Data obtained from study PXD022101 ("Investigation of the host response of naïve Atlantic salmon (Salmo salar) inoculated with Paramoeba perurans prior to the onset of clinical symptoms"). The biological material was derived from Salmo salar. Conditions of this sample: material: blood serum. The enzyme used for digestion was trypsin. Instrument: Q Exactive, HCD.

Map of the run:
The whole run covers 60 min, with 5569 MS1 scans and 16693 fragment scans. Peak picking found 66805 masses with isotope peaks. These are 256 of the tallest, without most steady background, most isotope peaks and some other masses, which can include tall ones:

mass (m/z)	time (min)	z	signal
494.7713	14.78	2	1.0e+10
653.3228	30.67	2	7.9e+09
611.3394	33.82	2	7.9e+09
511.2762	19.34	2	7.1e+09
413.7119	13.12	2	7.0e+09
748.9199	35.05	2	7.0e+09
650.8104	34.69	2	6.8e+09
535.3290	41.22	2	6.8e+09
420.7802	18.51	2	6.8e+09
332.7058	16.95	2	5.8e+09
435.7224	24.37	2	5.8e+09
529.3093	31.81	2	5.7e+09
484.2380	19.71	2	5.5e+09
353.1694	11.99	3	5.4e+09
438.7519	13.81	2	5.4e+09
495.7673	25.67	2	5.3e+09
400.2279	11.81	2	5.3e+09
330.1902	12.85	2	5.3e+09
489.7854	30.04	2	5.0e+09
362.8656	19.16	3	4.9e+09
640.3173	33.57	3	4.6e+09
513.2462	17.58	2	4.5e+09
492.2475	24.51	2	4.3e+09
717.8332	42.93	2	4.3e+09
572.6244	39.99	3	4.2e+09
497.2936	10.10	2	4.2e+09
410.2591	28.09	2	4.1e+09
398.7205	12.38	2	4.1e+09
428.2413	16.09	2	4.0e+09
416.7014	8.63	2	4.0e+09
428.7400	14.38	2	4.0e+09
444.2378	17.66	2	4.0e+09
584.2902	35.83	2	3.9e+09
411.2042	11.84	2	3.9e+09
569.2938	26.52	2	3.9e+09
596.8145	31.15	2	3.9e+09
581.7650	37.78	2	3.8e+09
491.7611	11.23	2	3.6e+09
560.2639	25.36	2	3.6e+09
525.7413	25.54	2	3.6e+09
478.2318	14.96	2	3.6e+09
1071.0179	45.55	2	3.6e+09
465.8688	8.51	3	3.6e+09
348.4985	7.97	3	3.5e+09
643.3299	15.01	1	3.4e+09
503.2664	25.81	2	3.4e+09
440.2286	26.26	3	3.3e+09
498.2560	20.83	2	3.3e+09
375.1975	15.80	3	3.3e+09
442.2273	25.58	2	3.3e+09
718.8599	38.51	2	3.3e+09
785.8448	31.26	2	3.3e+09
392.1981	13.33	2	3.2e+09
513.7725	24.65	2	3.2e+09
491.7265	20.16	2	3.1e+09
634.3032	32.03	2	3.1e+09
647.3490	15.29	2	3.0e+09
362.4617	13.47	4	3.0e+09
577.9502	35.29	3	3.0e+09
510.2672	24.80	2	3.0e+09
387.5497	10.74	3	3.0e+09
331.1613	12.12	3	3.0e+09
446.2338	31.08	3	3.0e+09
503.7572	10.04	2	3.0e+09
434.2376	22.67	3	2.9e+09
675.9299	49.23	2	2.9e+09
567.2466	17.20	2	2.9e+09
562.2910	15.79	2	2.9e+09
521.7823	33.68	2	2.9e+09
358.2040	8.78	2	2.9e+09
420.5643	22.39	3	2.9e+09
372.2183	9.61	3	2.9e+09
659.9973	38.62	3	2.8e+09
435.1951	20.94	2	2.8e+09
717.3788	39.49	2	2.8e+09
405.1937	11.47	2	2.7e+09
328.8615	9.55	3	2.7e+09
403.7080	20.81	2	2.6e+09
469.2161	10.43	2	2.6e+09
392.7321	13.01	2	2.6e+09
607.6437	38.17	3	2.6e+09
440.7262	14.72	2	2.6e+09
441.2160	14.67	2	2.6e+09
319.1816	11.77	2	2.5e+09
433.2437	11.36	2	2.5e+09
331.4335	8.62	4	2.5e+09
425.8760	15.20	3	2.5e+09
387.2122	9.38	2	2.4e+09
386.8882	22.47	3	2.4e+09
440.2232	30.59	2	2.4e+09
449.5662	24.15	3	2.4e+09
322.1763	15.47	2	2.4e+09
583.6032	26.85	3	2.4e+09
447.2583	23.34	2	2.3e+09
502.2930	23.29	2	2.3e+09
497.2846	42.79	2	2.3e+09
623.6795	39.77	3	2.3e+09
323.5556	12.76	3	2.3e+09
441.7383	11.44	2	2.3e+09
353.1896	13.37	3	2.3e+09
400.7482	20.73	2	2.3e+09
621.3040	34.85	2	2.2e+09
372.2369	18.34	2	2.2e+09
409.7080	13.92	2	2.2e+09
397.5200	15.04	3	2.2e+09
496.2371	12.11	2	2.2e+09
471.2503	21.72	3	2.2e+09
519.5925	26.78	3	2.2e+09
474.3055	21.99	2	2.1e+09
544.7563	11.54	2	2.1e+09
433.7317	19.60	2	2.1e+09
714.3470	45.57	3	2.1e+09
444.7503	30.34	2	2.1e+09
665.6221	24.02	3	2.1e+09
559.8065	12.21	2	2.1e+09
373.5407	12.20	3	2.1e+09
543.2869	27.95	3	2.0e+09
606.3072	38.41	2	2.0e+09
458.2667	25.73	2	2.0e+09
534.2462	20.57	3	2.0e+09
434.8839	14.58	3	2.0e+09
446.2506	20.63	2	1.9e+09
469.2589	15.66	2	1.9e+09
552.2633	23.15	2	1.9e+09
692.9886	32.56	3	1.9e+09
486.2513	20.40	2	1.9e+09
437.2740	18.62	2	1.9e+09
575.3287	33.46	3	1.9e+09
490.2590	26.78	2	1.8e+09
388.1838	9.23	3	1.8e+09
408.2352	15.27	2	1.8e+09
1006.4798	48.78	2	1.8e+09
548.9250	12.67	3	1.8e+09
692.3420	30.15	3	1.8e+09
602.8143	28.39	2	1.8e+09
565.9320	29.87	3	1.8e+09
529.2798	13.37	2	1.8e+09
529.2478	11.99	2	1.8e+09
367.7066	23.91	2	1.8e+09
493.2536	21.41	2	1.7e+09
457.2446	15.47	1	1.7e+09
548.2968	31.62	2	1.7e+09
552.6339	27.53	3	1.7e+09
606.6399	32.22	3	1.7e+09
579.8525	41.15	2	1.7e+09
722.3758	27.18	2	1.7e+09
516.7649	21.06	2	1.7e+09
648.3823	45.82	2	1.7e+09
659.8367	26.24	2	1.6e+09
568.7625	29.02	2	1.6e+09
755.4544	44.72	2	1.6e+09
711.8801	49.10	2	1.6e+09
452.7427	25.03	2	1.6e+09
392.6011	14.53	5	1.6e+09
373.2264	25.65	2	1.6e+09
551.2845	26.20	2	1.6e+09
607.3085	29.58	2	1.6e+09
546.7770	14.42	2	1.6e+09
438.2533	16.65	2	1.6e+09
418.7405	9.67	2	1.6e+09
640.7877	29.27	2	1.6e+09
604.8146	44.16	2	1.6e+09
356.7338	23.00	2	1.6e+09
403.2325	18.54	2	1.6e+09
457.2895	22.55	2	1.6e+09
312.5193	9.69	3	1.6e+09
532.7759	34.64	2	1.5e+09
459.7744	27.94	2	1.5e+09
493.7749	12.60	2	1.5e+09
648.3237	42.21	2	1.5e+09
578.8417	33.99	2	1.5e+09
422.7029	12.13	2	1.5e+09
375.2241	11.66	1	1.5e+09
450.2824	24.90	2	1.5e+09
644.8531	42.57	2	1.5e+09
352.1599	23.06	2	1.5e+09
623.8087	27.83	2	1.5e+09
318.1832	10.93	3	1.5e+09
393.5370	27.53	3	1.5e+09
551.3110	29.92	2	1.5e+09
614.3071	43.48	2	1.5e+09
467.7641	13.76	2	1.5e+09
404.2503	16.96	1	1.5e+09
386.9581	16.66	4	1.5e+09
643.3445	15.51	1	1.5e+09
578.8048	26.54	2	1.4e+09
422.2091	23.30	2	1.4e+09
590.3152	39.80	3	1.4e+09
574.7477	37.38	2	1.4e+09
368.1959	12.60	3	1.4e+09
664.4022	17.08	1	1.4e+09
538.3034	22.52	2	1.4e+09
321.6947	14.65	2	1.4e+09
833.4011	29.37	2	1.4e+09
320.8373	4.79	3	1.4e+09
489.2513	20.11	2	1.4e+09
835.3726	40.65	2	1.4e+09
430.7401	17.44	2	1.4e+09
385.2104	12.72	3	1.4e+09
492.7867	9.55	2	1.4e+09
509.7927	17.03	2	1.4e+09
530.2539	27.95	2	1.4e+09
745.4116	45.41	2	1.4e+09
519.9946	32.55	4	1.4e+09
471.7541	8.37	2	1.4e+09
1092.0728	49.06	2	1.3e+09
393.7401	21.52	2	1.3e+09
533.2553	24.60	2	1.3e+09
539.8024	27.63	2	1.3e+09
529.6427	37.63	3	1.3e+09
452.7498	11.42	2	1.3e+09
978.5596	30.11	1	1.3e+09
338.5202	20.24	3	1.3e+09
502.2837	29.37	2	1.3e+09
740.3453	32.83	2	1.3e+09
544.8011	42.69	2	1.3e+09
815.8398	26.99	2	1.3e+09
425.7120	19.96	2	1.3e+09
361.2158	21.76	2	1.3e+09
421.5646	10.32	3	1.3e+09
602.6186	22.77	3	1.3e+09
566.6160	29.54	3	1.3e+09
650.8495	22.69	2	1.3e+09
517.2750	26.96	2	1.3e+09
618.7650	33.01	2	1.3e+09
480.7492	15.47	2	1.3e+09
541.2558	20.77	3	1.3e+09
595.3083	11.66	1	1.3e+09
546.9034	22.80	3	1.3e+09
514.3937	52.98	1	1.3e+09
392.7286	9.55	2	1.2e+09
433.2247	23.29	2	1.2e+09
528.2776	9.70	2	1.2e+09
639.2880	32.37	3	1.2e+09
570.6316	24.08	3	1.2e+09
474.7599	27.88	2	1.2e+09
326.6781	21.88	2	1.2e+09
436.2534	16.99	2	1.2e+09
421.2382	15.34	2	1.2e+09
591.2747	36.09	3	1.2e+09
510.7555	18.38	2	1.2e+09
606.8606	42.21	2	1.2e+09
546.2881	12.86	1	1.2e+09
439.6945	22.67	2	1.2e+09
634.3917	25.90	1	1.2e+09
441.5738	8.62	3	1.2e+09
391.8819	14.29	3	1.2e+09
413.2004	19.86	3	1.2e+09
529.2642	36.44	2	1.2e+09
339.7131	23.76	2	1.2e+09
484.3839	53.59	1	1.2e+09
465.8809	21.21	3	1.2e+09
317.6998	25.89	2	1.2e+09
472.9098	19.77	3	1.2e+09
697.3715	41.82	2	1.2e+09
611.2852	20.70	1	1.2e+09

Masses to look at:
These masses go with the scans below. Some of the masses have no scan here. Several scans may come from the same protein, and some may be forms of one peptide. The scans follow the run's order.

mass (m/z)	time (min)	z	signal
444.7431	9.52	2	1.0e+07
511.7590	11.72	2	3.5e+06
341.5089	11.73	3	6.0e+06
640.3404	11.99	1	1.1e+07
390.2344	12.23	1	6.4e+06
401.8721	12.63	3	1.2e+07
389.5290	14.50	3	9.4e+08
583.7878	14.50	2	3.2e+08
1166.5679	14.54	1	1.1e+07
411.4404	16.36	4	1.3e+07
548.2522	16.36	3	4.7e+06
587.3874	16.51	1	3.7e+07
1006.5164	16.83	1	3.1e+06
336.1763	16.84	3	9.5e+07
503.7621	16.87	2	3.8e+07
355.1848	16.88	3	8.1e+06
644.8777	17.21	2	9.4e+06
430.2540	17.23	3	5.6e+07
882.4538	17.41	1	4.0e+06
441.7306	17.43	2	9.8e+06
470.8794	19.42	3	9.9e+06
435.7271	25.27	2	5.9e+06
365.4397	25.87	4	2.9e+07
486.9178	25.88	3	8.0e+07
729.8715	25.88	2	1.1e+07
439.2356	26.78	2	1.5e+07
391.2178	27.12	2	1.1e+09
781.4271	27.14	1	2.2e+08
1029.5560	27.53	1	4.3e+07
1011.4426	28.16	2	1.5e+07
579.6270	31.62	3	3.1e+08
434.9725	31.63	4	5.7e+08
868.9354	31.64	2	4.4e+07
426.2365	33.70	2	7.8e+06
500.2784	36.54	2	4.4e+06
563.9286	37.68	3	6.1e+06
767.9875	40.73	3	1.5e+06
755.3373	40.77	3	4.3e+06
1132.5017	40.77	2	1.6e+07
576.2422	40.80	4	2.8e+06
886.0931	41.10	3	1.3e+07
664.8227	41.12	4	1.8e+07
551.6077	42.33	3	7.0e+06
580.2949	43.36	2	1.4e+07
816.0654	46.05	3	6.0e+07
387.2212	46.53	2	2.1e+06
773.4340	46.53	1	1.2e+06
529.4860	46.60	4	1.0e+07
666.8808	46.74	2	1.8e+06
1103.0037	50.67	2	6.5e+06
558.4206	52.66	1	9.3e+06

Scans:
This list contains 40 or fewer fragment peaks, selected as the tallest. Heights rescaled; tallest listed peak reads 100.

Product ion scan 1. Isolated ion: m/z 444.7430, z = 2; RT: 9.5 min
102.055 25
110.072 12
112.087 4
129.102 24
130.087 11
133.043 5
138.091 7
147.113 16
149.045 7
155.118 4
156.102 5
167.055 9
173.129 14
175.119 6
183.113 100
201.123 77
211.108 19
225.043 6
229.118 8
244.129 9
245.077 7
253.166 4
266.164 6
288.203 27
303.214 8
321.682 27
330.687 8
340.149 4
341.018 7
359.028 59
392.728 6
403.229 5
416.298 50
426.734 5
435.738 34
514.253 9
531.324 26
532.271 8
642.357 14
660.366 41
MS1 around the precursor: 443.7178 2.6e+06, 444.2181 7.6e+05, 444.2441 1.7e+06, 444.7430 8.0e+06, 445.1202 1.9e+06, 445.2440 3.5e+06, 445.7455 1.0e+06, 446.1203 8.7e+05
Peptide: EVEDLRK
Conf.: 99%
Alternative assignments: none close
Source protein: Complement C1q-like protein 4 (LOC106566534, A0A1S3LGM9)
Peak identities:
y1: 147.11
y2: 303.21
y3: 416.30
y4: 531.32
y4++: 266.16
y5: 660.37
y5++: 330.69
b2: 229.12
y1-H2O: 129.10
y1-NH3: 130.09
y5-H2O: 642.36
y5-H2O++: 321.68
b2-H2O: 211.11
b3-H2O: 340.15
a1: 102.06
a2: 201.12
precursor-H2O++: 435.74
ED internal: 245.08
Imm-R-NH3: 112.09

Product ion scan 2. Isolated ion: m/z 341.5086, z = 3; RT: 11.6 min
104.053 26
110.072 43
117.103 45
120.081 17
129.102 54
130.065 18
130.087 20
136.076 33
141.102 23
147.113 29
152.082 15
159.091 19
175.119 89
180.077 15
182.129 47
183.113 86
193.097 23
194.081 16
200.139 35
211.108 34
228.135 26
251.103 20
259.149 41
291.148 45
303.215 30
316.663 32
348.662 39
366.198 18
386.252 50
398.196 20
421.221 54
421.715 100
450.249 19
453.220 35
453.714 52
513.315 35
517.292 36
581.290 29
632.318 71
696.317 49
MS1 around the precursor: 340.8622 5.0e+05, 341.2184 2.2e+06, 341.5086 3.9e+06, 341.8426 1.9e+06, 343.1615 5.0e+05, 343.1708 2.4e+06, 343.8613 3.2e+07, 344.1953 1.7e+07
Peptide: VQVDMM(ox)KR
Conf.: 95%
Alternative assignments: none close
Source protein: Alpha-1-antitrypsin homolog (LOC106608112, A0A1S3SAE4)
Peak identities:
y1: 175.12
y2: 303.22
y3: 450.25
y4: 581.29
y4++: 291.15
y5: 696.32
y5++: 348.66
y6++: 398.20
b2: 228.14
y3-CH4SO: 386.25
y4-CH4SO: 517.29
y4-CH4SO++: 259.15
y5-CH4SO: 632.32
y5-CH4SO++: 316.66
y6-CH4SO++: 366.20
y7-H2O++: 453.22
y7-NH3++: 453.71
b2-NH3: 211.11
a2: 200.14
Imm-M: 104.05

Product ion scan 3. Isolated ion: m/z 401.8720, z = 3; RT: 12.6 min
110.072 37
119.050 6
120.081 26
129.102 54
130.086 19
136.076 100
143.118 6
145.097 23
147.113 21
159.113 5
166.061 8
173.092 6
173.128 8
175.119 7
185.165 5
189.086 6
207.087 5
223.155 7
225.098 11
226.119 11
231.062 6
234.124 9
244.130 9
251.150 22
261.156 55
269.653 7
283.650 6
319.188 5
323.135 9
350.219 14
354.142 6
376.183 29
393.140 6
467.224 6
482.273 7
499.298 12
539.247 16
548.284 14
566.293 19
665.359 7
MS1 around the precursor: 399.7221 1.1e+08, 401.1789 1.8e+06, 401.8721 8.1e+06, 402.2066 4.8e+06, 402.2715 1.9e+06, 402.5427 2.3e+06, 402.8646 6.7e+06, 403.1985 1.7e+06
Peptide: no reliable match

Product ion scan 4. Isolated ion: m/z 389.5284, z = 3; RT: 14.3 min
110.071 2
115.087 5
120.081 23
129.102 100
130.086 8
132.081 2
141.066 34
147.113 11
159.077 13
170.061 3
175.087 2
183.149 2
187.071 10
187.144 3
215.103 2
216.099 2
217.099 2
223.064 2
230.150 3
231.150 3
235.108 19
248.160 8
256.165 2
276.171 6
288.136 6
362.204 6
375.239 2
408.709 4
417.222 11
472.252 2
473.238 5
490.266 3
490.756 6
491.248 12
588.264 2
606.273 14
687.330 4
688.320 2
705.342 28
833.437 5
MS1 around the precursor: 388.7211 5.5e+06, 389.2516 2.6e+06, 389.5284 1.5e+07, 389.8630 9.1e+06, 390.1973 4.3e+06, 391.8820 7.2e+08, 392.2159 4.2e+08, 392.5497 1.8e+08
Peptide: ADFKVDENTK
Conf.: 99%
Alternative assignments: none close
Source protein: Alpha-1-antitrypsin homolog (LOC106608112, A0A1S3SAE4)
Peak identities:
y1: 147.11
y2: 248.16
y3: 362.20
y4: 491.25
y5: 606.27
y6: 705.34
y7: 833.44
y7++: 417.22
y8++: 490.76
b2: 187.07
y1-H2O: 129.10
y1-NH3: 130.09
y2-H2O: 230.15
y4-H2O: 473.24
y5-H2O: 588.26
y6-H2O: 687.33
y6-NH3: 688.32
y7-NH3++: 408.71
a2: 159.08
VD internal: 215.10
NT internal: 216.10
FK internal: 276.17
FKV internal: 375.24
DFKV internal: 490.27
Imm-F: 120.08

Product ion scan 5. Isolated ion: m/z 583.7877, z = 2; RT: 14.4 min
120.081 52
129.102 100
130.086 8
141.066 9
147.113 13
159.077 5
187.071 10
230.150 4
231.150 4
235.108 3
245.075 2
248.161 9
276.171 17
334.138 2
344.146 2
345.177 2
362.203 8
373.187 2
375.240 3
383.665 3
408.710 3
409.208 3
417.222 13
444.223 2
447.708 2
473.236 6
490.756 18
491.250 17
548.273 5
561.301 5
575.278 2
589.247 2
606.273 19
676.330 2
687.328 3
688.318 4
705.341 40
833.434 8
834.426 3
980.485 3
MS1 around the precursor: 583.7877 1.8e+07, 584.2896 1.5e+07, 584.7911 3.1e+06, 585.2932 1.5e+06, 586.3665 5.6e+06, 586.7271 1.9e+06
The same neutral mass as scan 4, at another charge and at about the same time. Shared peaks include scan 4's y2, y3, y4, y5, y6, y7, y7++ and y8++.
Peptide: ADFKVDENTK
Conf.: 99%
Alternative assignments: none close
Source protein: Alpha-1-antitrypsin homolog (LOC106608112, A0A1S3SAE4)
Peak identities:
y1: 147.11
y2: 248.16
y3: 362.20
y4: 491.25
y5: 606.27
y6: 705.34
y7: 833.43
y7++: 417.22
y8++: 490.76
y9++: 548.27
b2: 187.07
b3: 334.14
b5: 561.30
b6: 676.33
y1-H2O: 129.10
y1-NH3: 130.09
y2-H2O: 230.15
y3-NH3: 345.18
y4-H2O: 473.24
y5-NH3: 589.25
y6-H2O: 687.33
y6-NH3: 688.32
y7-NH3++: 408.71
b4-H2O: 444.22
a2: 159.08
precursor-NH3++: 575.28
DE internal: 245.08
FK internal: 276.17
VDE internal: 344.15
FKV internal: 375.24
Imm-F: 120.08

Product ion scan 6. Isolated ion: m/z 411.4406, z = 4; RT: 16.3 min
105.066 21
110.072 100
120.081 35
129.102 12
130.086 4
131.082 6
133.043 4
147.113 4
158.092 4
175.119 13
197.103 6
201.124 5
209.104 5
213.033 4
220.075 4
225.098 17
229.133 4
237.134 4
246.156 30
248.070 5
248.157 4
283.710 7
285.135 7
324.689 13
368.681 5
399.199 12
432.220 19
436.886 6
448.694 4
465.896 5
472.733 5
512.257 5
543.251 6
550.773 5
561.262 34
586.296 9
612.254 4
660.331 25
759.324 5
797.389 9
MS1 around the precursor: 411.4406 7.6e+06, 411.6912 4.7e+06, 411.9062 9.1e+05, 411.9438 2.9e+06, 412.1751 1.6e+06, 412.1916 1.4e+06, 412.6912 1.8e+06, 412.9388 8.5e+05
Peptide: SC(cam)SHAGVFHVEGEAR
Conf.: 99%
Alternative assignments: none close
Source protein: CD44 antigen (LOC106561308, A0A1S3KPF0)
Peak identities:
y1: 175.12
y2: 246.16
y4: 432.22
y5: 561.26
y6: 660.33
y7: 797.39
y7++: 399.20
y8++: 472.73
y10++: 550.77
y11++: 586.30
y12+++: 436.89
y13+++: 465.90
b2: 248.07
y1-NH3: 158.09
y5-H2O: 543.25
a2: 220.08
SH-CO internal: 197.10
HA internal: 209.10
SH internal: 225.10
HV internal: 237.13
FH internal: 285.14
Imm-H: 110.07
Imm-F: 120.08
Imm-C(cam): 133.04

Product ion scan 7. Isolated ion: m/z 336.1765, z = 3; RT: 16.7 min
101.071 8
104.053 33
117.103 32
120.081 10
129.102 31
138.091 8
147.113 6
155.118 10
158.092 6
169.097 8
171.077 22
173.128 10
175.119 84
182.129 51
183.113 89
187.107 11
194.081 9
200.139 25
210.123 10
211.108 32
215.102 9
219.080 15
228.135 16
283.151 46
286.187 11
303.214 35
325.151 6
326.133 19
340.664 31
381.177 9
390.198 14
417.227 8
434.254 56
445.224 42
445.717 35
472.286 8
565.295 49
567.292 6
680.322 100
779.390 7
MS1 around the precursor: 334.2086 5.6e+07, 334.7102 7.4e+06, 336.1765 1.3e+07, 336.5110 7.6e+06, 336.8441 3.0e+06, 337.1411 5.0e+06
Against scan 2, this peptide measures about 16.00 Da lighter. Shared peaks include that scan's b2, y1 and y2. Shifted by that mass, divided by the ion's charge: scan 2's y3 to 434.25, y4 to 565.30, y4++ to 283.15, y5 to 680.32, y5++ to 340.66.
Peptide: VQVDMMKR
Conf.: 99%
Alternative assignments: none close
Source protein: Alpha-1-antitrypsin homolog (LOC106608112, A0A1S3SAE4)
Peak identities:
y1: 175.12
y2: 303.21
y3: 434.25
y4: 565.30
y4++: 283.15
y5: 680.32
y5++: 340.66
y6: 779.39
y6++: 390.20
b2: 228.14
y1-NH3: 158.09
y2-NH3: 286.19
y3-NH3: 417.23
y7-H2O++: 445.22
y7-NH3++: 445.72
b2-H2O: 210.12
b2-NH3: 211.11
a2: 200.14
VD-CO internal: 187.11
VD internal: 215.10
Imm-Q: 101.07
Imm-M: 104.05

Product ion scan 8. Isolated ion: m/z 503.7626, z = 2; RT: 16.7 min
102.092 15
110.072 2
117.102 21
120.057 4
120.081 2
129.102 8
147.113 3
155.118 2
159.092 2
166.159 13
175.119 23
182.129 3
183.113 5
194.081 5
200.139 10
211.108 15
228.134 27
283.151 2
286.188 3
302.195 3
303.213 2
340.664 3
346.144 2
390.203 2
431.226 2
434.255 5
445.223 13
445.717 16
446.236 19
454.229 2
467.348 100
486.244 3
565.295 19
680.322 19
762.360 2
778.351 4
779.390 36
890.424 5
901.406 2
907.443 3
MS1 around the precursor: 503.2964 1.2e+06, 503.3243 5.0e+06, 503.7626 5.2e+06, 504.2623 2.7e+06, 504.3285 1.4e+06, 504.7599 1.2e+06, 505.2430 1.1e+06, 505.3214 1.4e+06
Same neutral mass as scan 7, at another charge and at about the same time. The peaks in common include that scan's y2, y3, y4, y4++, y5, y5++, y6 and y6++.
Peptide: VQVDMMKR
Conf.: 99%
Alternative assignments: none close
Source protein: Alpha-1-antitrypsin homolog (LOC106608112, A0A1S3SAE4)
Peak identities:
y1: 175.12
y2: 303.21
y3: 434.26
y4: 565.30
y4++: 283.15
y5: 680.32
y5++: 340.66
y6: 779.39
y6++: 390.20
y7: 907.44
y7++: 454.23
b2: 228.13
y2-NH3: 286.19
y6-NH3: 762.36
y7-NH3: 890.42
y7-H2O++: 445.22
y7-NH3++: 445.72
b2-NH3: 211.11
a2: 200.14
VDM internal: 346.14

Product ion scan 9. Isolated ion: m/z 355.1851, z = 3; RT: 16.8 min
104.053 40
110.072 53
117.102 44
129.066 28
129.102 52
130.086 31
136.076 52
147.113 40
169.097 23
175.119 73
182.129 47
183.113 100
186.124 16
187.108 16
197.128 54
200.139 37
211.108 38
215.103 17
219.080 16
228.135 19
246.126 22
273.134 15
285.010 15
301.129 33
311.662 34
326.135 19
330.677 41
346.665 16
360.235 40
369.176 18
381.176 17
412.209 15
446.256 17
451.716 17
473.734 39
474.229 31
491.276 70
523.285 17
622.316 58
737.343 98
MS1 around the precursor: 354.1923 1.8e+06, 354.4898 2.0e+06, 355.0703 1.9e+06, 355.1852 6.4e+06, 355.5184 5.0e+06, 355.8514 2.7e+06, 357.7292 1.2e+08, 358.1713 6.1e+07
Relative to scan 8, this peptide measures about 57.02 Da heavier. The peaks in common include scan 8's b2 and y1. Moved by the same mass, divided by the ion's charge: scan 8's y2 to 360.24, y3 to 491.28, y4 to 622.32, y4++ to 311.66, y5 to 737.34.
Peptide: VQVDMMK(cam)R
Conf.: 75%
Alternative assignments: none close
Source protein: Alpha-1-antitrypsin homolog (LOC106608112, A0A1S3SAE4), if the peptide is right
Peak identities:
y1: 175.12
y2: 360.24
y3: 491.28
y4: 622.32
y4++: 311.66
y5: 737.34
y5++: 369.18
b2: 228.14
y7-H2O++: 473.73
y7-NH3++: 474.23
b2-NH3: 211.11
a2: 200.14
VD-CO internal: 187.11
VD internal: 215.10
Imm-M: 104.05

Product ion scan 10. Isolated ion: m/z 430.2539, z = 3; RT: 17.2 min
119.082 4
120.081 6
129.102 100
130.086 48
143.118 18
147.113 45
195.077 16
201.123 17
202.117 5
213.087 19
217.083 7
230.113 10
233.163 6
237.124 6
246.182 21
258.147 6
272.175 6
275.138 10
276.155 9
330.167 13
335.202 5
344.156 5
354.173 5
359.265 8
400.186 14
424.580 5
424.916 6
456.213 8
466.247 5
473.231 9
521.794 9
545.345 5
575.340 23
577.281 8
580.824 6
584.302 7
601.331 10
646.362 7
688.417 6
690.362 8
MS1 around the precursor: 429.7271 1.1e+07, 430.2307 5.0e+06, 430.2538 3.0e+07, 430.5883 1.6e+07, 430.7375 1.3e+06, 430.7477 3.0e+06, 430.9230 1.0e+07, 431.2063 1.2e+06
Peptide: KTQDKITDIVK
Conf.: 99%
Alternative assignments: none close
Source protein: Alpha-1-antitrypsin homolog (LOC106608112, A0A1S3SAE4)
Peak identities:
y1: 147.11
y2: 246.18
y3: 359.27
y5: 575.34
y6: 688.42
y10++: 580.82
b4: 473.23
b4++: 237.12
b5: 601.33
y1-H2O: 129.10
y1-NH3: 130.09
y9-NH3++: 521.79
b4-NH3: 456.21
b5-NH3: 584.30
precursor-NH3+++: 424.58
ITD internal: 330.17
precursor-NH3+++ 13C: 424.92

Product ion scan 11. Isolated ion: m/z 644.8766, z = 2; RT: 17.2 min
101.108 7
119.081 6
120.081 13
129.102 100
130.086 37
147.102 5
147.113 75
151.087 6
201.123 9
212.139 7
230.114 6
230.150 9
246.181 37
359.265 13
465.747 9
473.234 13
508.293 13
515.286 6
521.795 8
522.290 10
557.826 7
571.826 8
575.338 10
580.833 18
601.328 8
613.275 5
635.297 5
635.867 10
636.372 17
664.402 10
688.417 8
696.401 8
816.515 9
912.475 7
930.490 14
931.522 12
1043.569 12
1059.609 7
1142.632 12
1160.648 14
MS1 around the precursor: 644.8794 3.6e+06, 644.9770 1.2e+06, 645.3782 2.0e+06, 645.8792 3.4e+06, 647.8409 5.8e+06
Same neutral mass as scan 10, at another charge and at about the same time. Shared peaks include scan 10's b4, b5, y1, y2, y3, y5, y6 and y10++.
Peptide: KTQDKITDIVK
Conf.: 99%
Alternative assignments: none close
Source protein: Alpha-1-antitrypsin homolog (LOC106608112, A0A1S3SAE4)
Peak identities:
y1: 147.11
y2: 246.18
y3: 359.27
y5: 575.34
y6: 688.42
y7: 816.52
y9: 1059.61
y10: 1160.65
y10++: 580.83
b2: 230.15
b4: 473.23
b5: 601.33
b8: 930.49
b8++: 465.75
b9: 1043.57
b9++: 522.29
b10: 1142.63
b10++: 571.83
y1-H2O: 129.10
y1-NH3: 130.09
y9-NH3++: 521.80
b2-H2O: 212.14
b6-H2O: 696.40
b8-H2O: 912.48
a1: 101.11
precursor-H2O++: 635.87
precursor-NH3++: 636.37
TQ internal: 230.11

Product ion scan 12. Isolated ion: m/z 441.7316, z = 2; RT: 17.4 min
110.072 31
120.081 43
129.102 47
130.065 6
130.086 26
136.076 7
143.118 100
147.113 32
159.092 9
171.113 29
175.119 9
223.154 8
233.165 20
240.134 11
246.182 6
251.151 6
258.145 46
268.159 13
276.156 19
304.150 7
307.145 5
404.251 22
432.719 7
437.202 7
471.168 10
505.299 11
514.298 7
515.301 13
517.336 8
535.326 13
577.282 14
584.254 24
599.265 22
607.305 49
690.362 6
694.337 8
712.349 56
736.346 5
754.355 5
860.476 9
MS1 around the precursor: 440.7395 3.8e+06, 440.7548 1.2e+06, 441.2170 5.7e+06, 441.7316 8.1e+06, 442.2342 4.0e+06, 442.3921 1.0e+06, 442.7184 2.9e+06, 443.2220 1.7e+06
Peptide: AVLSVDEK, carrying a sodium ion in place of a proton (+21.982 Da) at an undetermined site
Conf.: 90%
Alternative assignments: none close
Source protein: Alpha-1-antitrypsin homolog (LOC106608112, A0A1S3SAE4)
Peak identities:
y1: 147.11
y2: 276.16
y5: 599.27
y6: 712.35
b2: 171.11
b6: 607.31
b7: 736.35
y1-H2O: 129.10
y1-NH3: 130.09
y2-H2O: 258.15
y6-H2O: 694.34
a2: 143.12
LSVD(na) internal: 437.20

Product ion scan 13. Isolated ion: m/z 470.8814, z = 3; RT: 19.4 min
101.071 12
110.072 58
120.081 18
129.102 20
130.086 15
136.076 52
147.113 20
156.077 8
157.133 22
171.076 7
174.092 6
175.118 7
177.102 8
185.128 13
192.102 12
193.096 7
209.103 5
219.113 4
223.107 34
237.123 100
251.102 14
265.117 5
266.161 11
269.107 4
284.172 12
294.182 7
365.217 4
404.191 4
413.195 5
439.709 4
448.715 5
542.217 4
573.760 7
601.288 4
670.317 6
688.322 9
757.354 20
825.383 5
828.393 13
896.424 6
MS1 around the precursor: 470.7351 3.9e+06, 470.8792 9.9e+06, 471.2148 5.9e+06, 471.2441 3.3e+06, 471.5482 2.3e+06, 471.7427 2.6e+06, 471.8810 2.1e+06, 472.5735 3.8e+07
Peptide: TYSYAHSWMHK
Conf.: 99%
Alternative assignments: none close
Source protein: Carboxypeptidase N catalytic chain isoform X1 (cpn1, A0ABM3DG83)
Peak identities:
y1: 147.11
y2: 284.17
y4: 601.29
y5: 688.32
y6: 825.38
y6++: 413.20
y7: 896.42
y7++: 448.72
y9++: 573.76
b2: 265.12
y1-H2O: 129.10
y1-NH3: 130.09
y2-H2O: 266.16
y5-H2O: 670.32
y6-H2O++: 404.19
y7-H2O++: 439.71
a2: 237.12
AH internal: 209.10
YS-CO internal: 223.11
YS internal: 251.10
MH internal: 269.11
HSWM internal: 542.22
Imm-H: 110.07
Imm-Y: 136.08

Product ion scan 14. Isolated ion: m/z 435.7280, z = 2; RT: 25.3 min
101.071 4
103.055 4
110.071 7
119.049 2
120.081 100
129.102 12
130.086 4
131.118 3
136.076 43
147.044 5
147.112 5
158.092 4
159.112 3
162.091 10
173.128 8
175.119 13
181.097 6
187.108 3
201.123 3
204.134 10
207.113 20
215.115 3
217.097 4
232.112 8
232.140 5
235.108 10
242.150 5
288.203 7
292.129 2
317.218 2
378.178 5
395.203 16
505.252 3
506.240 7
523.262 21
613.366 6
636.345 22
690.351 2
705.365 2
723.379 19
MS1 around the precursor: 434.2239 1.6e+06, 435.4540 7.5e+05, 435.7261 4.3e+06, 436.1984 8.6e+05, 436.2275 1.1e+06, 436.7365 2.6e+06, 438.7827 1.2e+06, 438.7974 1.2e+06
Peptide: FSIQYGR
Conf.: 99%
Alternative assignments: none close
Source protein: Cathepsin D (CATD, B5X234)
Peak identities:
y1: 175.12
y2: 232.14
y3: 395.20
y4: 523.26
y5: 636.35
y6: 723.38
b2: 235.11
y1-NH3: 158.09
y2-NH3: 215.12
y3-NH3: 378.18
y4-H2O: 505.25
y4-NH3: 506.24
y6-H2O: 705.37
b2-H2O: 217.10
a2: 207.11
SI-CO internal: 173.13
SI internal: 201.12
IQ internal: 242.15
QY internal: 292.13
Imm-Q: 101.07
Imm-F: 120.08
Imm-Y: 136.08

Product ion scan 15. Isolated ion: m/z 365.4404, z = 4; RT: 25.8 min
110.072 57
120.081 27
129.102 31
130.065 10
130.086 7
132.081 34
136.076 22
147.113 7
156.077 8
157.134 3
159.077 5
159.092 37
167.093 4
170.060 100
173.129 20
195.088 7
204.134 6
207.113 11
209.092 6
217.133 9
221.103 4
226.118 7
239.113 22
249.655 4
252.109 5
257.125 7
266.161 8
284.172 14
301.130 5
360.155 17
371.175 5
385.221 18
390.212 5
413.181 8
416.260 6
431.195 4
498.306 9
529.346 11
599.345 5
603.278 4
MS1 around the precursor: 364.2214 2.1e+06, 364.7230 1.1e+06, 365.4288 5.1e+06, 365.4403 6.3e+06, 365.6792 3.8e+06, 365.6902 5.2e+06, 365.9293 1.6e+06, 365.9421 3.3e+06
Peptide: WDKPFDATLTHK
Conf.: 90%
Alternative assignments: none close
Source protein: Alpha-1-antitrypsin homolog (LOC106608112, A0A1S3SAE4)
Peak identities:
y1: 147.11
y2: 284.17
y3: 385.22
y4: 498.31
y4++: 249.66
y5: 599.35
y1-H2O: 129.10
y1-NH3: 130.09
y2-H2O: 266.16
b3-NH3: 413.18
PFD internal: 360.16
PFDA internal: 431.20
Imm-H: 110.07
Imm-F: 120.08
Imm-W: 159.09

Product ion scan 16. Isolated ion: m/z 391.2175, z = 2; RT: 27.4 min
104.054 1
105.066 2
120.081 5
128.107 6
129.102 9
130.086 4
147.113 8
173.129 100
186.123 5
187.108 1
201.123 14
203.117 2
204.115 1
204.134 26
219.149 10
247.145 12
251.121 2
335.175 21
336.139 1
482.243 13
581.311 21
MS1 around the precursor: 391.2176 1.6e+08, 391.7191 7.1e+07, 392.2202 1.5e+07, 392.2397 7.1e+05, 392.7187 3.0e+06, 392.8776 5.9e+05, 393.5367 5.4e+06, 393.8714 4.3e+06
Peptide: SIVFMGK
Conf.: 99%
Alternative assignments: none close
Source protein: Alpha-1-antitrypsin homolog (LOC106608112, A0A1S3SAE4)
Peak identities:
y1: 147.11
y2: 204.13
y3: 335.18
y4: 482.24
y5: 581.31
b2: 201.12
y1-H2O: 129.10
y1-NH3: 130.09
y2-H2O: 186.12
y2-NH3: 187.11
a2: 173.13
VF-CO internal: 219.15
VF internal: 247.15
FMG internal: 336.14
Imm-M: 104.05
Imm-F: 120.08

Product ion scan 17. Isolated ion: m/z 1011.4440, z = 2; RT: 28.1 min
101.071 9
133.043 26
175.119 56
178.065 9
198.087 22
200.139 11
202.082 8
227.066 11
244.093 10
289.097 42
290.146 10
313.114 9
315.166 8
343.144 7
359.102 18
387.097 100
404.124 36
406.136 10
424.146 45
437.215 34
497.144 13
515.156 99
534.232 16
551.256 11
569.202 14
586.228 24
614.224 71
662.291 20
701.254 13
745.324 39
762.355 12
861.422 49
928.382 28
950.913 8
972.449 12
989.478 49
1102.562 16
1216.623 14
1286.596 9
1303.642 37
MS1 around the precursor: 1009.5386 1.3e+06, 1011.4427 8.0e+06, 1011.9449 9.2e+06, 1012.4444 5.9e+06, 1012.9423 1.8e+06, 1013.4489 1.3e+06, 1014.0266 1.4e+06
Peptide: unassigned

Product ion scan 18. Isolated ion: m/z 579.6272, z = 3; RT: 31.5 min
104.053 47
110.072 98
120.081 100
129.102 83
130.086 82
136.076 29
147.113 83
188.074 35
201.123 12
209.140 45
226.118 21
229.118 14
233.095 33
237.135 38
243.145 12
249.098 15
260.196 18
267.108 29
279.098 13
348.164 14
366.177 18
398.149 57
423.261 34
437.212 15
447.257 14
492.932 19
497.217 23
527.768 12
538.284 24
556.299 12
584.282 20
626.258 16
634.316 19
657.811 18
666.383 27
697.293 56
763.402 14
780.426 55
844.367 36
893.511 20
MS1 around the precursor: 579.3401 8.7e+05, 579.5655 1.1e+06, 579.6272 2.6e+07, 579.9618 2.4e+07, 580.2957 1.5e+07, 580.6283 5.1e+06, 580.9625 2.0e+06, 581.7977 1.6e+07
Peptide: MEHVEAFINKDYLK
Conf.: 99%
Alternative assignments: none close
Source protein: Alpha-1-antitrypsin homolog (LOC106608112, A0A1S3SAE4)
Peak identities:
y1: 147.11
y2: 260.20
y3: 423.26
y4: 538.28
y5: 666.38
y6: 780.43
y7: 893.51
y7++: 447.26
y12+++: 492.93
b3: 398.15
b4: 497.22
b5: 626.26
b6: 697.29
b7: 844.37
b11++: 657.81
y1-H2O: 129.10
y1-NH3: 130.09
y6-NH3: 763.40
a2: 233.10
VE-CO internal: 201.12
HV-CO internal: 209.14
VE internal: 229.12
HV internal: 237.14
NK internal: 243.15
EH-H2O internal: 249.10
EH internal: 267.11
DY internal: 279.10
EHV-H2O internal: 348.16
EHV internal: 366.18
HVEA internal: 437.21
Imm-M: 104.05
Imm-H: 110.07
Imm-F: 120.08
Imm-Y: 136.08

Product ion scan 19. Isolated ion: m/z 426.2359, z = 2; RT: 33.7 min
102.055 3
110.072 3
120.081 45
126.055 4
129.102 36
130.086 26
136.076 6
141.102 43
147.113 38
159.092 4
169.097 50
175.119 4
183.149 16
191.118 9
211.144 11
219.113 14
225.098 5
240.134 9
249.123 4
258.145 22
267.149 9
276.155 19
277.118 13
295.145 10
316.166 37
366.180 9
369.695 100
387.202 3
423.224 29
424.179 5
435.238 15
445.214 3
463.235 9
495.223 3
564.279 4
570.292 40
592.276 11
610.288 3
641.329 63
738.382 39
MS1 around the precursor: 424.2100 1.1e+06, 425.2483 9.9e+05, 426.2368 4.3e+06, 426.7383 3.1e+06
Peptide: LPAFFEK
Conf.: 99%
Alternative assignments: none close
Source protein: Apolipoprotein D (LOC106590494, A0A1S3QAT7)
Peak identities:
y1: 147.11
y2: 276.16
y3: 423.22
y4: 570.29
y5: 641.33
y6: 738.38
y6++: 369.70
b2: 211.14
y1-H2O: 129.10
y1-NH3: 130.09
y2-H2O: 258.15
a2: 183.15
PA-CO internal: 141.10
PA internal: 169.10
AF-CO internal: 191.12
AF internal: 219.11
FE-CO internal: 249.12
FF-CO internal: 267.15
FE internal: 277.12
FF internal: 295.15
PAF internal: 316.17
AFF internal: 366.18
PAFF internal: 463.24
AFFE internal: 495.22
PAFFE internal: 592.28
Imm-E: 102.06
Imm-F: 120.08

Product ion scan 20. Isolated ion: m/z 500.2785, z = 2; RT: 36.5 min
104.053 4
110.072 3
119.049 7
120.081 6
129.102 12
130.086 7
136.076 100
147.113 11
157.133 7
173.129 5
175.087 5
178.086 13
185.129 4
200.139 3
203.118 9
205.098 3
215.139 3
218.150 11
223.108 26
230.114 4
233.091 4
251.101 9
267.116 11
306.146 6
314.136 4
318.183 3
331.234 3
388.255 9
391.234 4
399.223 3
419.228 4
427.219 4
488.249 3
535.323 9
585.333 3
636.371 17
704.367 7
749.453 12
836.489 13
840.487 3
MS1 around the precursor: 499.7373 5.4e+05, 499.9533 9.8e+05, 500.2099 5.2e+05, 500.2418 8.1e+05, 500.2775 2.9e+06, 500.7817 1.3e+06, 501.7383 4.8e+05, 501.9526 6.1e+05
Peptide: YSLTFGLAK
Conf.: 99%
Alternative assignments: none close
Source protein: CD44 antigen (LOC106561308, A0A1S3KPF0)
Peak identities:
y1: 147.11
y2: 218.15
y3: 331.23
y4: 388.26
y5: 535.32
y6: 636.37
y7: 749.45
y8: 836.49
b2: 251.10
y1-H2O: 129.10
y1-NH3: 130.09
y2-H2O: 200.14
b2-H2O: 233.09
a2: 223.11
LA-CO internal: 157.13
LA internal: 185.13
FG internal: 205.10
LT internal: 215.14
TFG internal: 306.15
FGL internal: 318.18
LTFG internal: 419.23
Imm-F: 120.08
Imm-Y: 136.08

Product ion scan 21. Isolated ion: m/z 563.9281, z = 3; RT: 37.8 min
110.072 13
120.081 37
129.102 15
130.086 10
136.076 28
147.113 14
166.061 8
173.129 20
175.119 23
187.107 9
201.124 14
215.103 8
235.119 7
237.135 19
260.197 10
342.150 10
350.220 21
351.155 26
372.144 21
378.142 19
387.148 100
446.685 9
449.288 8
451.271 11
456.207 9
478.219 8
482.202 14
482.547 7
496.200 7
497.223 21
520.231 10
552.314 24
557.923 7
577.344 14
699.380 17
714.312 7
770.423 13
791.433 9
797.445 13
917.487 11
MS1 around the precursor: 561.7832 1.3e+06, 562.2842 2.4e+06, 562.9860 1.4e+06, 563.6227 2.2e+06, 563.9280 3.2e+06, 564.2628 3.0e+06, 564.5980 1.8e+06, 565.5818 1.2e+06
Peptide: LSPHNADFAFTLYR with a calcium ion in place of two protons (+37.947 Da); the site is not settled
Conf.: 90%
Alternative assignments: none close
Source protein: Alpha-1-antitrypsin homolog (LOC106608112, A0A1S3SAE4)
Peak identities:
y1: 175.12
y3: 451.27
y4: 552.31
y5: 699.38
y6: 770.42
y7: 917.49
y12+++: 497.22
b2: 201.12
b7++: 387.15
b9++: 496.20
b7-H2O++: 378.14
a2: 173.13
precursor-H2O+++: 557.92
PH internal: 235.12
Imm-H: 110.07
Imm-F: 120.08
Imm-Y: 136.08

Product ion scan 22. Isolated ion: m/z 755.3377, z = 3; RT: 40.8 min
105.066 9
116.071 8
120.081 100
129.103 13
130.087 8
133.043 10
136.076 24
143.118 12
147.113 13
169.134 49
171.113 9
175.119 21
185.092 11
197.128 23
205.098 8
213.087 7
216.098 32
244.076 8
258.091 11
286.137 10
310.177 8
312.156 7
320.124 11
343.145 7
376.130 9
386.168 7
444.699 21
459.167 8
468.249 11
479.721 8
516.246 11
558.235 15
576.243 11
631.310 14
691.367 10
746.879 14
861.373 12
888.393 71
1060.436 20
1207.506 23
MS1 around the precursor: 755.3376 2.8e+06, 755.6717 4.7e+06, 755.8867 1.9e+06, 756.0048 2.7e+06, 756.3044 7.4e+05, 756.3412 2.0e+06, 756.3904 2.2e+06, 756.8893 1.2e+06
Peptide: SQC(cam)TVGLDPVFGDPC(cam)YGTYK
Conf.: 99%
Alternative assignments: none close
Source protein: L-rhamnose-binding lectin CSL1 isoform X1 (LOC106608489, A0A1S3SC33)
Peak identities:
y1: 147.11
y2: 310.18
y4: 468.25
y5: 631.31
y7: 888.39
y7++: 444.70
y9: 1060.44
y10: 1207.51
b2: 216.10
b3: 376.13
b5: 576.24
b8: 861.37
y1-H2O: 129.10
y1-NH3: 130.09
b4-H2O: 459.17
b5-H2O: 558.24
GL-CO internal: 143.12
PV-CO internal: 169.13
GL internal: 171.11
DP-CO internal: 185.09
PV internal: 197.13
FG internal: 205.10
DP internal: 213.09
PC(cam) internal: 258.09
DPV internal: 312.16
FGD internal: 320.12
PVFGD internal: 516.25
Imm-F: 120.08
Imm-C(cam): 133.04
Imm-Y: 136.08

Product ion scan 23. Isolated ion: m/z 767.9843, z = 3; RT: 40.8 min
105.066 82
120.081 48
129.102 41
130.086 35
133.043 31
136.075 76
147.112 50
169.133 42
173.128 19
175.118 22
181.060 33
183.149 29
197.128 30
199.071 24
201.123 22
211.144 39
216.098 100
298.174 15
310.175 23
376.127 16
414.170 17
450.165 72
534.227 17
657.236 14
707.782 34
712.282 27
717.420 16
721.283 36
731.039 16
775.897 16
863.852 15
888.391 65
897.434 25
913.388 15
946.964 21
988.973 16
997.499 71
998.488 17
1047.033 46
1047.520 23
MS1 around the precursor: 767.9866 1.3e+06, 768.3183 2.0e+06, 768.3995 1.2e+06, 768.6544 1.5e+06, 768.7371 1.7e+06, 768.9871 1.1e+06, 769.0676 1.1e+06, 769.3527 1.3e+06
Peptide: SQC(cam)TVGLDPVFGDPC(cam)YGTYK, carrying a calcium ion in place of two protons (+37.947 Da) at an undetermined site
Conf.: 40%
Alternative assignments: none close
Source protein: L-rhamnose-binding lectin CSL1 isoform X1 (LOC106608489, A0A1S3SC33), if the peptide is right
Peak identities:
y1: 147.11
y2: 310.18
y7: 888.39
y15++: 863.85
y16++: 913.39
b2: 216.10
b3: 376.13
y1-H2O: 129.10
y1-NH3: 130.09
b2-NH3: 199.07
Imm-F: 120.08
Imm-C(cam): 133.04
Imm-Y: 136.08

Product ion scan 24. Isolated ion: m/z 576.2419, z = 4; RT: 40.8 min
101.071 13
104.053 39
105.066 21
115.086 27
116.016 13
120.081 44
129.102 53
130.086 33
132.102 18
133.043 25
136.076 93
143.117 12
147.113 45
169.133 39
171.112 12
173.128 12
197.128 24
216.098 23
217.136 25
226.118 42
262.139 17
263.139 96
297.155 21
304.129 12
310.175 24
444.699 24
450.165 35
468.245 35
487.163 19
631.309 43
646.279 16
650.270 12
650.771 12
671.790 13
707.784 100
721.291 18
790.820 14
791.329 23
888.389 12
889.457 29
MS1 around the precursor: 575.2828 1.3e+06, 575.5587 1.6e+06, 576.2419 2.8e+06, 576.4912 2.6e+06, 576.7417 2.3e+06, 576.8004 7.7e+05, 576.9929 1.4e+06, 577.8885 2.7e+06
Peptide: SQC(cam)TVGLDPVFGDPC(cam)YGTYK with a calcium ion in place of two protons (+37.947 Da) (unlocalised)
Conf.: 40%
Alternative assignments: none close
Source protein: L-rhamnose-binding lectin CSL1 isoform X1 (LOC106608489, A0A1S3SC33), if the peptide is right
Peak identities:
y1: 147.11
y2: 310.18
y4: 468.25
y5: 631.31
y7: 888.39
y7++: 444.70
y12++: 721.29
b2: 216.10
y1-H2O: 129.10
y1-NH3: 130.09
Imm-Q: 101.07
Imm-F: 120.08
Imm-C(cam): 133.04
Imm-Y: 136.08

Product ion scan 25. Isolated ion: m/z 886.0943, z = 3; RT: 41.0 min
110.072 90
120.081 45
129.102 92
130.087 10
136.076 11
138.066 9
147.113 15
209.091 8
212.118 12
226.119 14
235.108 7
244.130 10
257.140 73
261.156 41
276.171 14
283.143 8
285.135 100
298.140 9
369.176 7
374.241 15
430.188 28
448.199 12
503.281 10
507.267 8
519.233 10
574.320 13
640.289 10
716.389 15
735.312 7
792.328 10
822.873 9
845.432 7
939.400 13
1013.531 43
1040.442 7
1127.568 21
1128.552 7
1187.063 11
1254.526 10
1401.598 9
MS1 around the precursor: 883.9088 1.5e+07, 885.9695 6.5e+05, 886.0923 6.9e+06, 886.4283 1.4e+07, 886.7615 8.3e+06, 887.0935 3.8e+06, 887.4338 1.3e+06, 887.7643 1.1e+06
Peptide: HFYASEGFTVDFKNPAEAAAEINK
Conf.: 99%
Alternative assignments: none close
Source protein: Alpha-1-antitrypsin homolog (LOC106608112, A0A1S3SAE4)
Peak identities:
y1: 147.11
y2: 261.16
y3: 374.24
y4: 503.28
y5: 574.32
y7: 716.39
y8: 845.43
y10: 1013.53
y10++: 507.27
y11: 1127.57
b2: 285.14
b3: 448.20
b4: 519.23
b6: 735.31
b7: 792.33
b8: 939.40
b9: 1040.44
b11: 1254.53
b12: 1401.60
y1-H2O: 129.10
y1-NH3: 130.09
y2-NH3: 244.13
b3-H2O: 430.19
a2: 257.14
YA internal: 235.11
FK internal: 276.17
PAE internal: 298.14
PAEA internal: 369.18
Imm-H: 110.07
Imm-F: 120.08
Imm-Y: 136.08

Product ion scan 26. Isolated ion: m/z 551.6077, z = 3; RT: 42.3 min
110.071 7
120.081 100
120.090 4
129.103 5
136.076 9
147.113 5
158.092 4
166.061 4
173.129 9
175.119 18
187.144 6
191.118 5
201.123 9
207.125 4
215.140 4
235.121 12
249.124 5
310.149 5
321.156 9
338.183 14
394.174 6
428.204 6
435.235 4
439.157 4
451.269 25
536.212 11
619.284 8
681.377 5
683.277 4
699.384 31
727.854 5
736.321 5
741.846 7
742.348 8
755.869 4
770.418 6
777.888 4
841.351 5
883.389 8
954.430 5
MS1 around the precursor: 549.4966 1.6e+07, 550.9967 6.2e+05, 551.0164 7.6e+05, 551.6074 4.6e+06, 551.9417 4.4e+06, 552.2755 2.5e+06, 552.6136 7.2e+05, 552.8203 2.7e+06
Against scan 21, the neutral mass is about 36.96 Da lighter. The peaks in common include that scan's b2, y1, y3, y5 and y6.
Peptide: LSPHN(deam)ADFAFTLYR
Conf.: 95%
Alternative assignments: none close
Source protein: Alpha-1-antitrypsin homolog (LOC106608112, A0A1S3SAE4)
Peak identities:
y1: 175.12
y2: 338.18
y3: 451.27
y5: 699.38
y6: 770.42
b2: 201.12
b4: 435.24
b7: 736.32
b8: 883.39
b9: 954.43
y1-NH3: 158.09
y2-NH3: 321.16
y5-H2O: 681.38
a2: 173.13
TL-CO internal: 187.14
PH-CO internal: 207.13
TL internal: 215.14
PH internal: 235.12
FT internal: 249.12
HN(deam)AD internal: 439.16
PHN(deam)AD internal: 536.21
PHN(deam)ADF internal: 683.28
Imm-H: 110.07
Imm-F: 120.08
Imm-Y: 136.08

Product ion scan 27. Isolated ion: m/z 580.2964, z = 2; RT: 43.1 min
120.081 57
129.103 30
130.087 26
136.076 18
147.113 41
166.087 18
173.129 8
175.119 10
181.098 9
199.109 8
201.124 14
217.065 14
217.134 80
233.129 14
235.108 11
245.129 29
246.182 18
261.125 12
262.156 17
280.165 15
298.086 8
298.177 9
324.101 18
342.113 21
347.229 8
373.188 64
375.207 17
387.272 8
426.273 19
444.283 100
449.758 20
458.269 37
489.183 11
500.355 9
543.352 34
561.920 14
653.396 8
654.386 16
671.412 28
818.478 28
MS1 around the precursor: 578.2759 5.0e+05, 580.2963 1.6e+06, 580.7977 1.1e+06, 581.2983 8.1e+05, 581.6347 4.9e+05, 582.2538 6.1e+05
Peptide: unknown

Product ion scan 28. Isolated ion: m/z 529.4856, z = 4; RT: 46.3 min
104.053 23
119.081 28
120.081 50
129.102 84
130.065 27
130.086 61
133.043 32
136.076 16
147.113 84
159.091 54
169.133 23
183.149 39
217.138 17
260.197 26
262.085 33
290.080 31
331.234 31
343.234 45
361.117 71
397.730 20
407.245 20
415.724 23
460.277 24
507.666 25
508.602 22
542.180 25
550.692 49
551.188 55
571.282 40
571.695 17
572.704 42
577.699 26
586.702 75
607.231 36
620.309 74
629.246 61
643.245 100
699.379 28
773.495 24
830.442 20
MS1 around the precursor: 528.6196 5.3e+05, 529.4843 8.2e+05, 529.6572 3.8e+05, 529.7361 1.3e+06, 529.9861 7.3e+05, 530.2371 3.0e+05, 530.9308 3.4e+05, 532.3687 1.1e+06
Peptide: unknown

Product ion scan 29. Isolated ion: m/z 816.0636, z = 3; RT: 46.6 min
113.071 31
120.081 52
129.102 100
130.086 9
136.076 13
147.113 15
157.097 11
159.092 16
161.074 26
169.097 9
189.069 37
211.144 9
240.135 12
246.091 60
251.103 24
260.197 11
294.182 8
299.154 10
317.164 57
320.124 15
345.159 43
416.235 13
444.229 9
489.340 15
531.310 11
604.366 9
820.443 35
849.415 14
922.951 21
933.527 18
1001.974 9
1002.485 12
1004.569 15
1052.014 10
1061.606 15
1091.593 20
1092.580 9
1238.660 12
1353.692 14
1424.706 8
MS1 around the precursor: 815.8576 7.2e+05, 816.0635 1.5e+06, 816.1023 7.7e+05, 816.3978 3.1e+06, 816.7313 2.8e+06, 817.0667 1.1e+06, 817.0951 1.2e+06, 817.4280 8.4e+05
Peptide: GMGVVSAFGDTADFSAISEDTKLK
Conf.: 99%
Alternative assignments: none close
Source protein: Alpha-1-antitrypsin homolog (LOC106608112, A0A1S3SAE4)
Peak identities:
y1: 147.11
y2: 260.20
y4: 489.34
y5: 604.37
y7: 820.44
y8: 933.53
y9: 1004.57
y10: 1091.59
y11: 1238.66
y12: 1353.69
y16++: 849.42
y17++: 922.95
b2: 189.07
b3: 246.09
b4: 345.16
b5: 444.23
y1-H2O: 129.10
y1-NH3: 130.09
a2: 161.07
a4: 317.16
a5: 416.24
GV internal: 157.10
FGD internal: 320.12
Imm-F: 120.08

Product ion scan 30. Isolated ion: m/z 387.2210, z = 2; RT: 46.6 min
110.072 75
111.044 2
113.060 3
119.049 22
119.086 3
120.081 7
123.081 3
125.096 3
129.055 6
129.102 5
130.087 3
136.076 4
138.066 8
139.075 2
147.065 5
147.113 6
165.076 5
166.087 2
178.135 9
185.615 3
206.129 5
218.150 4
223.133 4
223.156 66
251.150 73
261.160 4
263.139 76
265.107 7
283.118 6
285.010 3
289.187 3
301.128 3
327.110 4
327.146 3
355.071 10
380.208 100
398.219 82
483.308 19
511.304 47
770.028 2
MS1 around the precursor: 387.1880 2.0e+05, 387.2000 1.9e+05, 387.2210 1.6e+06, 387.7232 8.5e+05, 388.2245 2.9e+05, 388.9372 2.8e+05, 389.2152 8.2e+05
Peptide: HIFSAAK
Conf.: 90%
Alternative assignments: none close
Source protein: U3 small nucleolar RNA-interacting protein 2 (LOC106583525, A0A1S3P6R5)
Peak identities:
y1: 147.11
y2: 218.15
y3: 289.19
b2: 251.15
b3: 398.22
y1-H2O: 129.10
y1-NH3: 130.09
b3-H2O: 380.21
a2: 223.16
IF internal: 261.16
Imm-H: 110.07
Imm-F: 120.08

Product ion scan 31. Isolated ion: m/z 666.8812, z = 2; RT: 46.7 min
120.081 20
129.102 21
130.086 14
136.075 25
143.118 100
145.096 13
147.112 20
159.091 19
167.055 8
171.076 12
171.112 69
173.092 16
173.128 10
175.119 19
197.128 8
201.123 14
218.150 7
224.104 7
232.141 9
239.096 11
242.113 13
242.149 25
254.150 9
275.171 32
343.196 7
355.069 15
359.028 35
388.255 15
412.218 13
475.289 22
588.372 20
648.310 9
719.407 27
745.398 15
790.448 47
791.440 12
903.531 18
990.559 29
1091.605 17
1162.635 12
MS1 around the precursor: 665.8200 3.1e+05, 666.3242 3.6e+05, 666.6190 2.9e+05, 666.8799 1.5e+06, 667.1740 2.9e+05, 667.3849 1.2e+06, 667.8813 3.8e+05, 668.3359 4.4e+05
Peptide: GIATSLAMLSLGAK
Conf.: 99%
Alternative assignments: none close
Source protein: Alpha-1-antitrypsin homolog (LOC106608112, A0A1S3SAE4)
Peak identities:
y1: 147.11
y2: 218.15
y3: 275.17
y4: 388.26
y5: 475.29
y6: 588.37
y7: 719.41
y8: 790.45
y9: 903.53
y10: 990.56
y11: 1091.61
y12: 1162.64
b2: 171.11
b3: 242.15
b4: 343.20
b8: 745.40
y1-H2O: 129.10
y1-NH3: 130.09
y2-NH3: 201.12
b5-H2O: 412.22
a2: 143.12
AT-CO internal: 145.10
AT internal: 173.09

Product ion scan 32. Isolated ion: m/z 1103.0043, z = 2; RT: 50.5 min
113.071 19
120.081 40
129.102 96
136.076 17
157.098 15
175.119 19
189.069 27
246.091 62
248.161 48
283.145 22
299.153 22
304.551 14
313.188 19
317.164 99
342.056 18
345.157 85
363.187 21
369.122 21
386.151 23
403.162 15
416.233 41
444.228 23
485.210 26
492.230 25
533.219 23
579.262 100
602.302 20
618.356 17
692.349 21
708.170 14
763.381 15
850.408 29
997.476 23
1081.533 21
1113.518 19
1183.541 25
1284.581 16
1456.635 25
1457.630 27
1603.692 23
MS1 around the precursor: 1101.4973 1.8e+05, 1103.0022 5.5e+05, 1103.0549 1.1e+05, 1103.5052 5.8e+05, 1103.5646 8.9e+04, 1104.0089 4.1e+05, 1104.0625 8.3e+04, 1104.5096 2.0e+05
Against scan 29, the neutral mass is about 241.17 Da lighter. The peaks in common include scan 29's b2, b3, b4 and b5. Moved by the same mass: scan 29's y4 to 248.16 (y2 here), y5 to 363.19 (y3 here), y7 to 579.26 (y5 here), y8 to 692.35 (y6 here), y9 to 763.38 (y7 here).
Peptide: GMGVVSAFGDTADFSAISEDTK
Conf.: 99%
Alternative assignments: none close
Source protein: Alpha-1-antitrypsin homolog (LOC106608112, A0A1S3SAE4)
Peak identities:
y2: 248.16
y3: 363.19
y4: 492.23
y5: 579.26
y6: 692.35
y7: 763.38
y8: 850.41
y9: 997.48
y11: 1183.54
y12: 1284.58
y14: 1456.64
y15: 1603.69
b2: 189.07
b3: 246.09
b4: 345.16
b5: 444.23
b7: 602.30
y1-H2O: 129.10
a4: 317.16
a5: 416.23
GV internal: 157.10
Imm-F: 120.08
y14 13C: 1457.63

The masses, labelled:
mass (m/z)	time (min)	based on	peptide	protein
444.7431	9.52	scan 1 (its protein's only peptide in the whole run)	EVEDLRK	Complement C1q-like protein 4 (A0A1S3LGM9) (rests on one peptide)
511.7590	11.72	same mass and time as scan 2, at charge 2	VQVDMM(ox)KR	Alpha-1-antitrypsin homolog (A0A1S3SAE4)
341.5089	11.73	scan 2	VQVDMM(ox)KR	Alpha-1-antitrypsin homolog (A0A1S3SAE4)
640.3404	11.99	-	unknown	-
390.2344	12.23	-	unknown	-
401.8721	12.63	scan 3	unknown	-
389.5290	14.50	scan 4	ADFKVDENTK	Alpha-1-antitrypsin homolog (A0A1S3SAE4)
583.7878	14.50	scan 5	ADFKVDENTK	Alpha-1-antitrypsin homolog (A0A1S3SAE4)
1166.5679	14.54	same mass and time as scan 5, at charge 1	ADFKVDENTK	Alpha-1-antitrypsin homolog (A0A1S3SAE4)
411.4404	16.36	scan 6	SC(cam)SHAGVFHVEGEAR	CD44 antigen (A0A1S3KPF0)
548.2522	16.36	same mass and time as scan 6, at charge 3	SC(cam)SHAGVFHVEGEAR	CD44 antigen (A0A1S3KPF0)
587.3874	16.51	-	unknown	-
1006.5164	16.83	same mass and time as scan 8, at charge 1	VQVDMMKR	Alpha-1-antitrypsin homolog (A0A1S3SAE4)
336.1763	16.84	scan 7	VQVDMMKR	Alpha-1-antitrypsin homolog (A0A1S3SAE4)
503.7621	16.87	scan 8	VQVDMMKR	Alpha-1-antitrypsin homolog (A0A1S3SAE4)
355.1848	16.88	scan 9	VQVDMMK(cam)R (uncertain)	Alpha-1-antitrypsin homolog (A0A1S3SAE4), if the peptide is right
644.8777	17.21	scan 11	KTQDKITDIVK	Alpha-1-antitrypsin homolog (A0A1S3SAE4)
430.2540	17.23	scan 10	KTQDKITDIVK	Alpha-1-antitrypsin homolog (A0A1S3SAE4)
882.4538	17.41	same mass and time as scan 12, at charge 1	AVLSVDEK and a sodium ion in place of a proton (+21.982 Da), position not fixed by the fragments	Alpha-1-antitrypsin homolog (A0A1S3SAE4)
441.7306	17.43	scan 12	AVLSVDEK + a sodium ion in place of a proton (+21.982 Da) (site open)	Alpha-1-antitrypsin homolog (A0A1S3SAE4)
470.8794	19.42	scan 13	TYSYAHSWMHK	cpn1
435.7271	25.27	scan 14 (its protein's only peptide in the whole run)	FSIQYGR	CATD (rests on one peptide)
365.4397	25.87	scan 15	WDKPFDATLTHK	Alpha-1-antitrypsin homolog (A0A1S3SAE4)
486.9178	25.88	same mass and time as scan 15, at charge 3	WDKPFDATLTHK	Alpha-1-antitrypsin homolog (A0A1S3SAE4)
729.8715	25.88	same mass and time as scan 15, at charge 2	WDKPFDATLTHK	Alpha-1-antitrypsin homolog (A0A1S3SAE4)
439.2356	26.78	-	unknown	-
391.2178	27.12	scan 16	SIVFMGK	Alpha-1-antitrypsin homolog (A0A1S3SAE4)
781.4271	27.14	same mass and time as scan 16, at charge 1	SIVFMGK	Alpha-1-antitrypsin homolog (A0A1S3SAE4)
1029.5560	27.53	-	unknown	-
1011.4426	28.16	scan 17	unknown	-
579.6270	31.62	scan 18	MEHVEAFINKDYLK	Alpha-1-antitrypsin homolog (A0A1S3SAE4)
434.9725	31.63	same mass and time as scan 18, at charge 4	MEHVEAFINKDYLK	Alpha-1-antitrypsin homolog (A0A1S3SAE4)
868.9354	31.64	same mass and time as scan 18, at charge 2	MEHVEAFINKDYLK	Alpha-1-antitrypsin homolog (A0A1S3SAE4)
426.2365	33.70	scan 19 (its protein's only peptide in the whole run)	LPAFFEK	Apolipoprotein D (A0A1S3QAT7) (rests on one peptide)
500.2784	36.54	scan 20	YSLTFGLAK	CD44 antigen (A0A1S3KPF0)
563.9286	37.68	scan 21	LSPHNADFAFTLYR, carrying a calcium ion in place of two protons (+37.947 Da) at an undetermined site	Alpha-1-antitrypsin homolog (A0A1S3SAE4)
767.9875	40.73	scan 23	SQC(cam)TVGLDPVFGDPC(cam)YGTYK with a calcium ion in place of two protons (+37.947 Da) (unlocalised) (only a guess)	L-rhamnose-binding lectin CSL1 isoform X1 (A0A1S3SC33), if the peptide is right
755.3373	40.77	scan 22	SQC(cam)TVGLDPVFGDPC(cam)YGTYK	L-rhamnose-binding lectin CSL1 isoform X1 (A0A1S3SC33)
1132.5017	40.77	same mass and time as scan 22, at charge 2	SQC(cam)TVGLDPVFGDPC(cam)YGTYK	L-rhamnose-binding lectin CSL1 isoform X1 (A0A1S3SC33)
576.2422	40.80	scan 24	SQC(cam)TVGLDPVFGDPC(cam)YGTYK, carrying a calcium ion in place of two protons (+37.947 Da) at an undetermined site (only a guess)	L-rhamnose-binding lectin CSL1 isoform X1 (A0A1S3SC33), if the peptide is right
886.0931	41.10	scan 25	HFYASEGFTVDFKNPAEAAAEINK	Alpha-1-antitrypsin homolog (A0A1S3SAE4)
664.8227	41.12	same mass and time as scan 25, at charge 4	HFYASEGFTVDFKNPAEAAAEINK	Alpha-1-antitrypsin homolog (A0A1S3SAE4)
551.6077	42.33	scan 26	LSPHN(deam)ADFAFTLYR	Alpha-1-antitrypsin homolog (A0A1S3SAE4)
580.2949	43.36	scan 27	unknown	-
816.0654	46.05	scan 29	GMGVVSAFGDTADFSAISEDTKLK	Alpha-1-antitrypsin homolog (A0A1S3SAE4)
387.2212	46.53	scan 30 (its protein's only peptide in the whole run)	HIFSAAK	U3 small nucleolar RNA-interacting protein 2 (A0A1S3P6R5) (rests on one peptide)
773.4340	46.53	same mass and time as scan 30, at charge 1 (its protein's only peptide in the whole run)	HIFSAAK	U3 small nucleolar RNA-interacting protein 2 (A0A1S3P6R5) (rests on one peptide)
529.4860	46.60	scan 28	unknown	-
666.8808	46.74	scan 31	GIATSLAMLSLGAK	Alpha-1-antitrypsin homolog (A0A1S3SAE4)
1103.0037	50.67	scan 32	GMGVVSAFGDTADFSAISEDTK	Alpha-1-antitrypsin homolog (A0A1S3SAE4)
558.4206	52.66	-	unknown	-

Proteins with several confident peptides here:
- Scans 2, 4, 5, 7, 8, 10, 11, 12, 15, 16, 18, 21, 25, 26, 29, 31 and 32: 12 peptides of Alpha-1-antitrypsin homolog (LOC106608112, A0A1S3SAE4). These scans cover residues 59-72, 90-103, 168-191, 196-206, 226-255, 292-305, 337-360, 368-375 and 413-419 of its 426 residues. Scan 9 may belong here too.
- Scans 6 and 20: 2 peptides of CD44 antigen (LOC106561308, A0A1S3KPF0). These scans cover residues 29-52 of its 470 residues.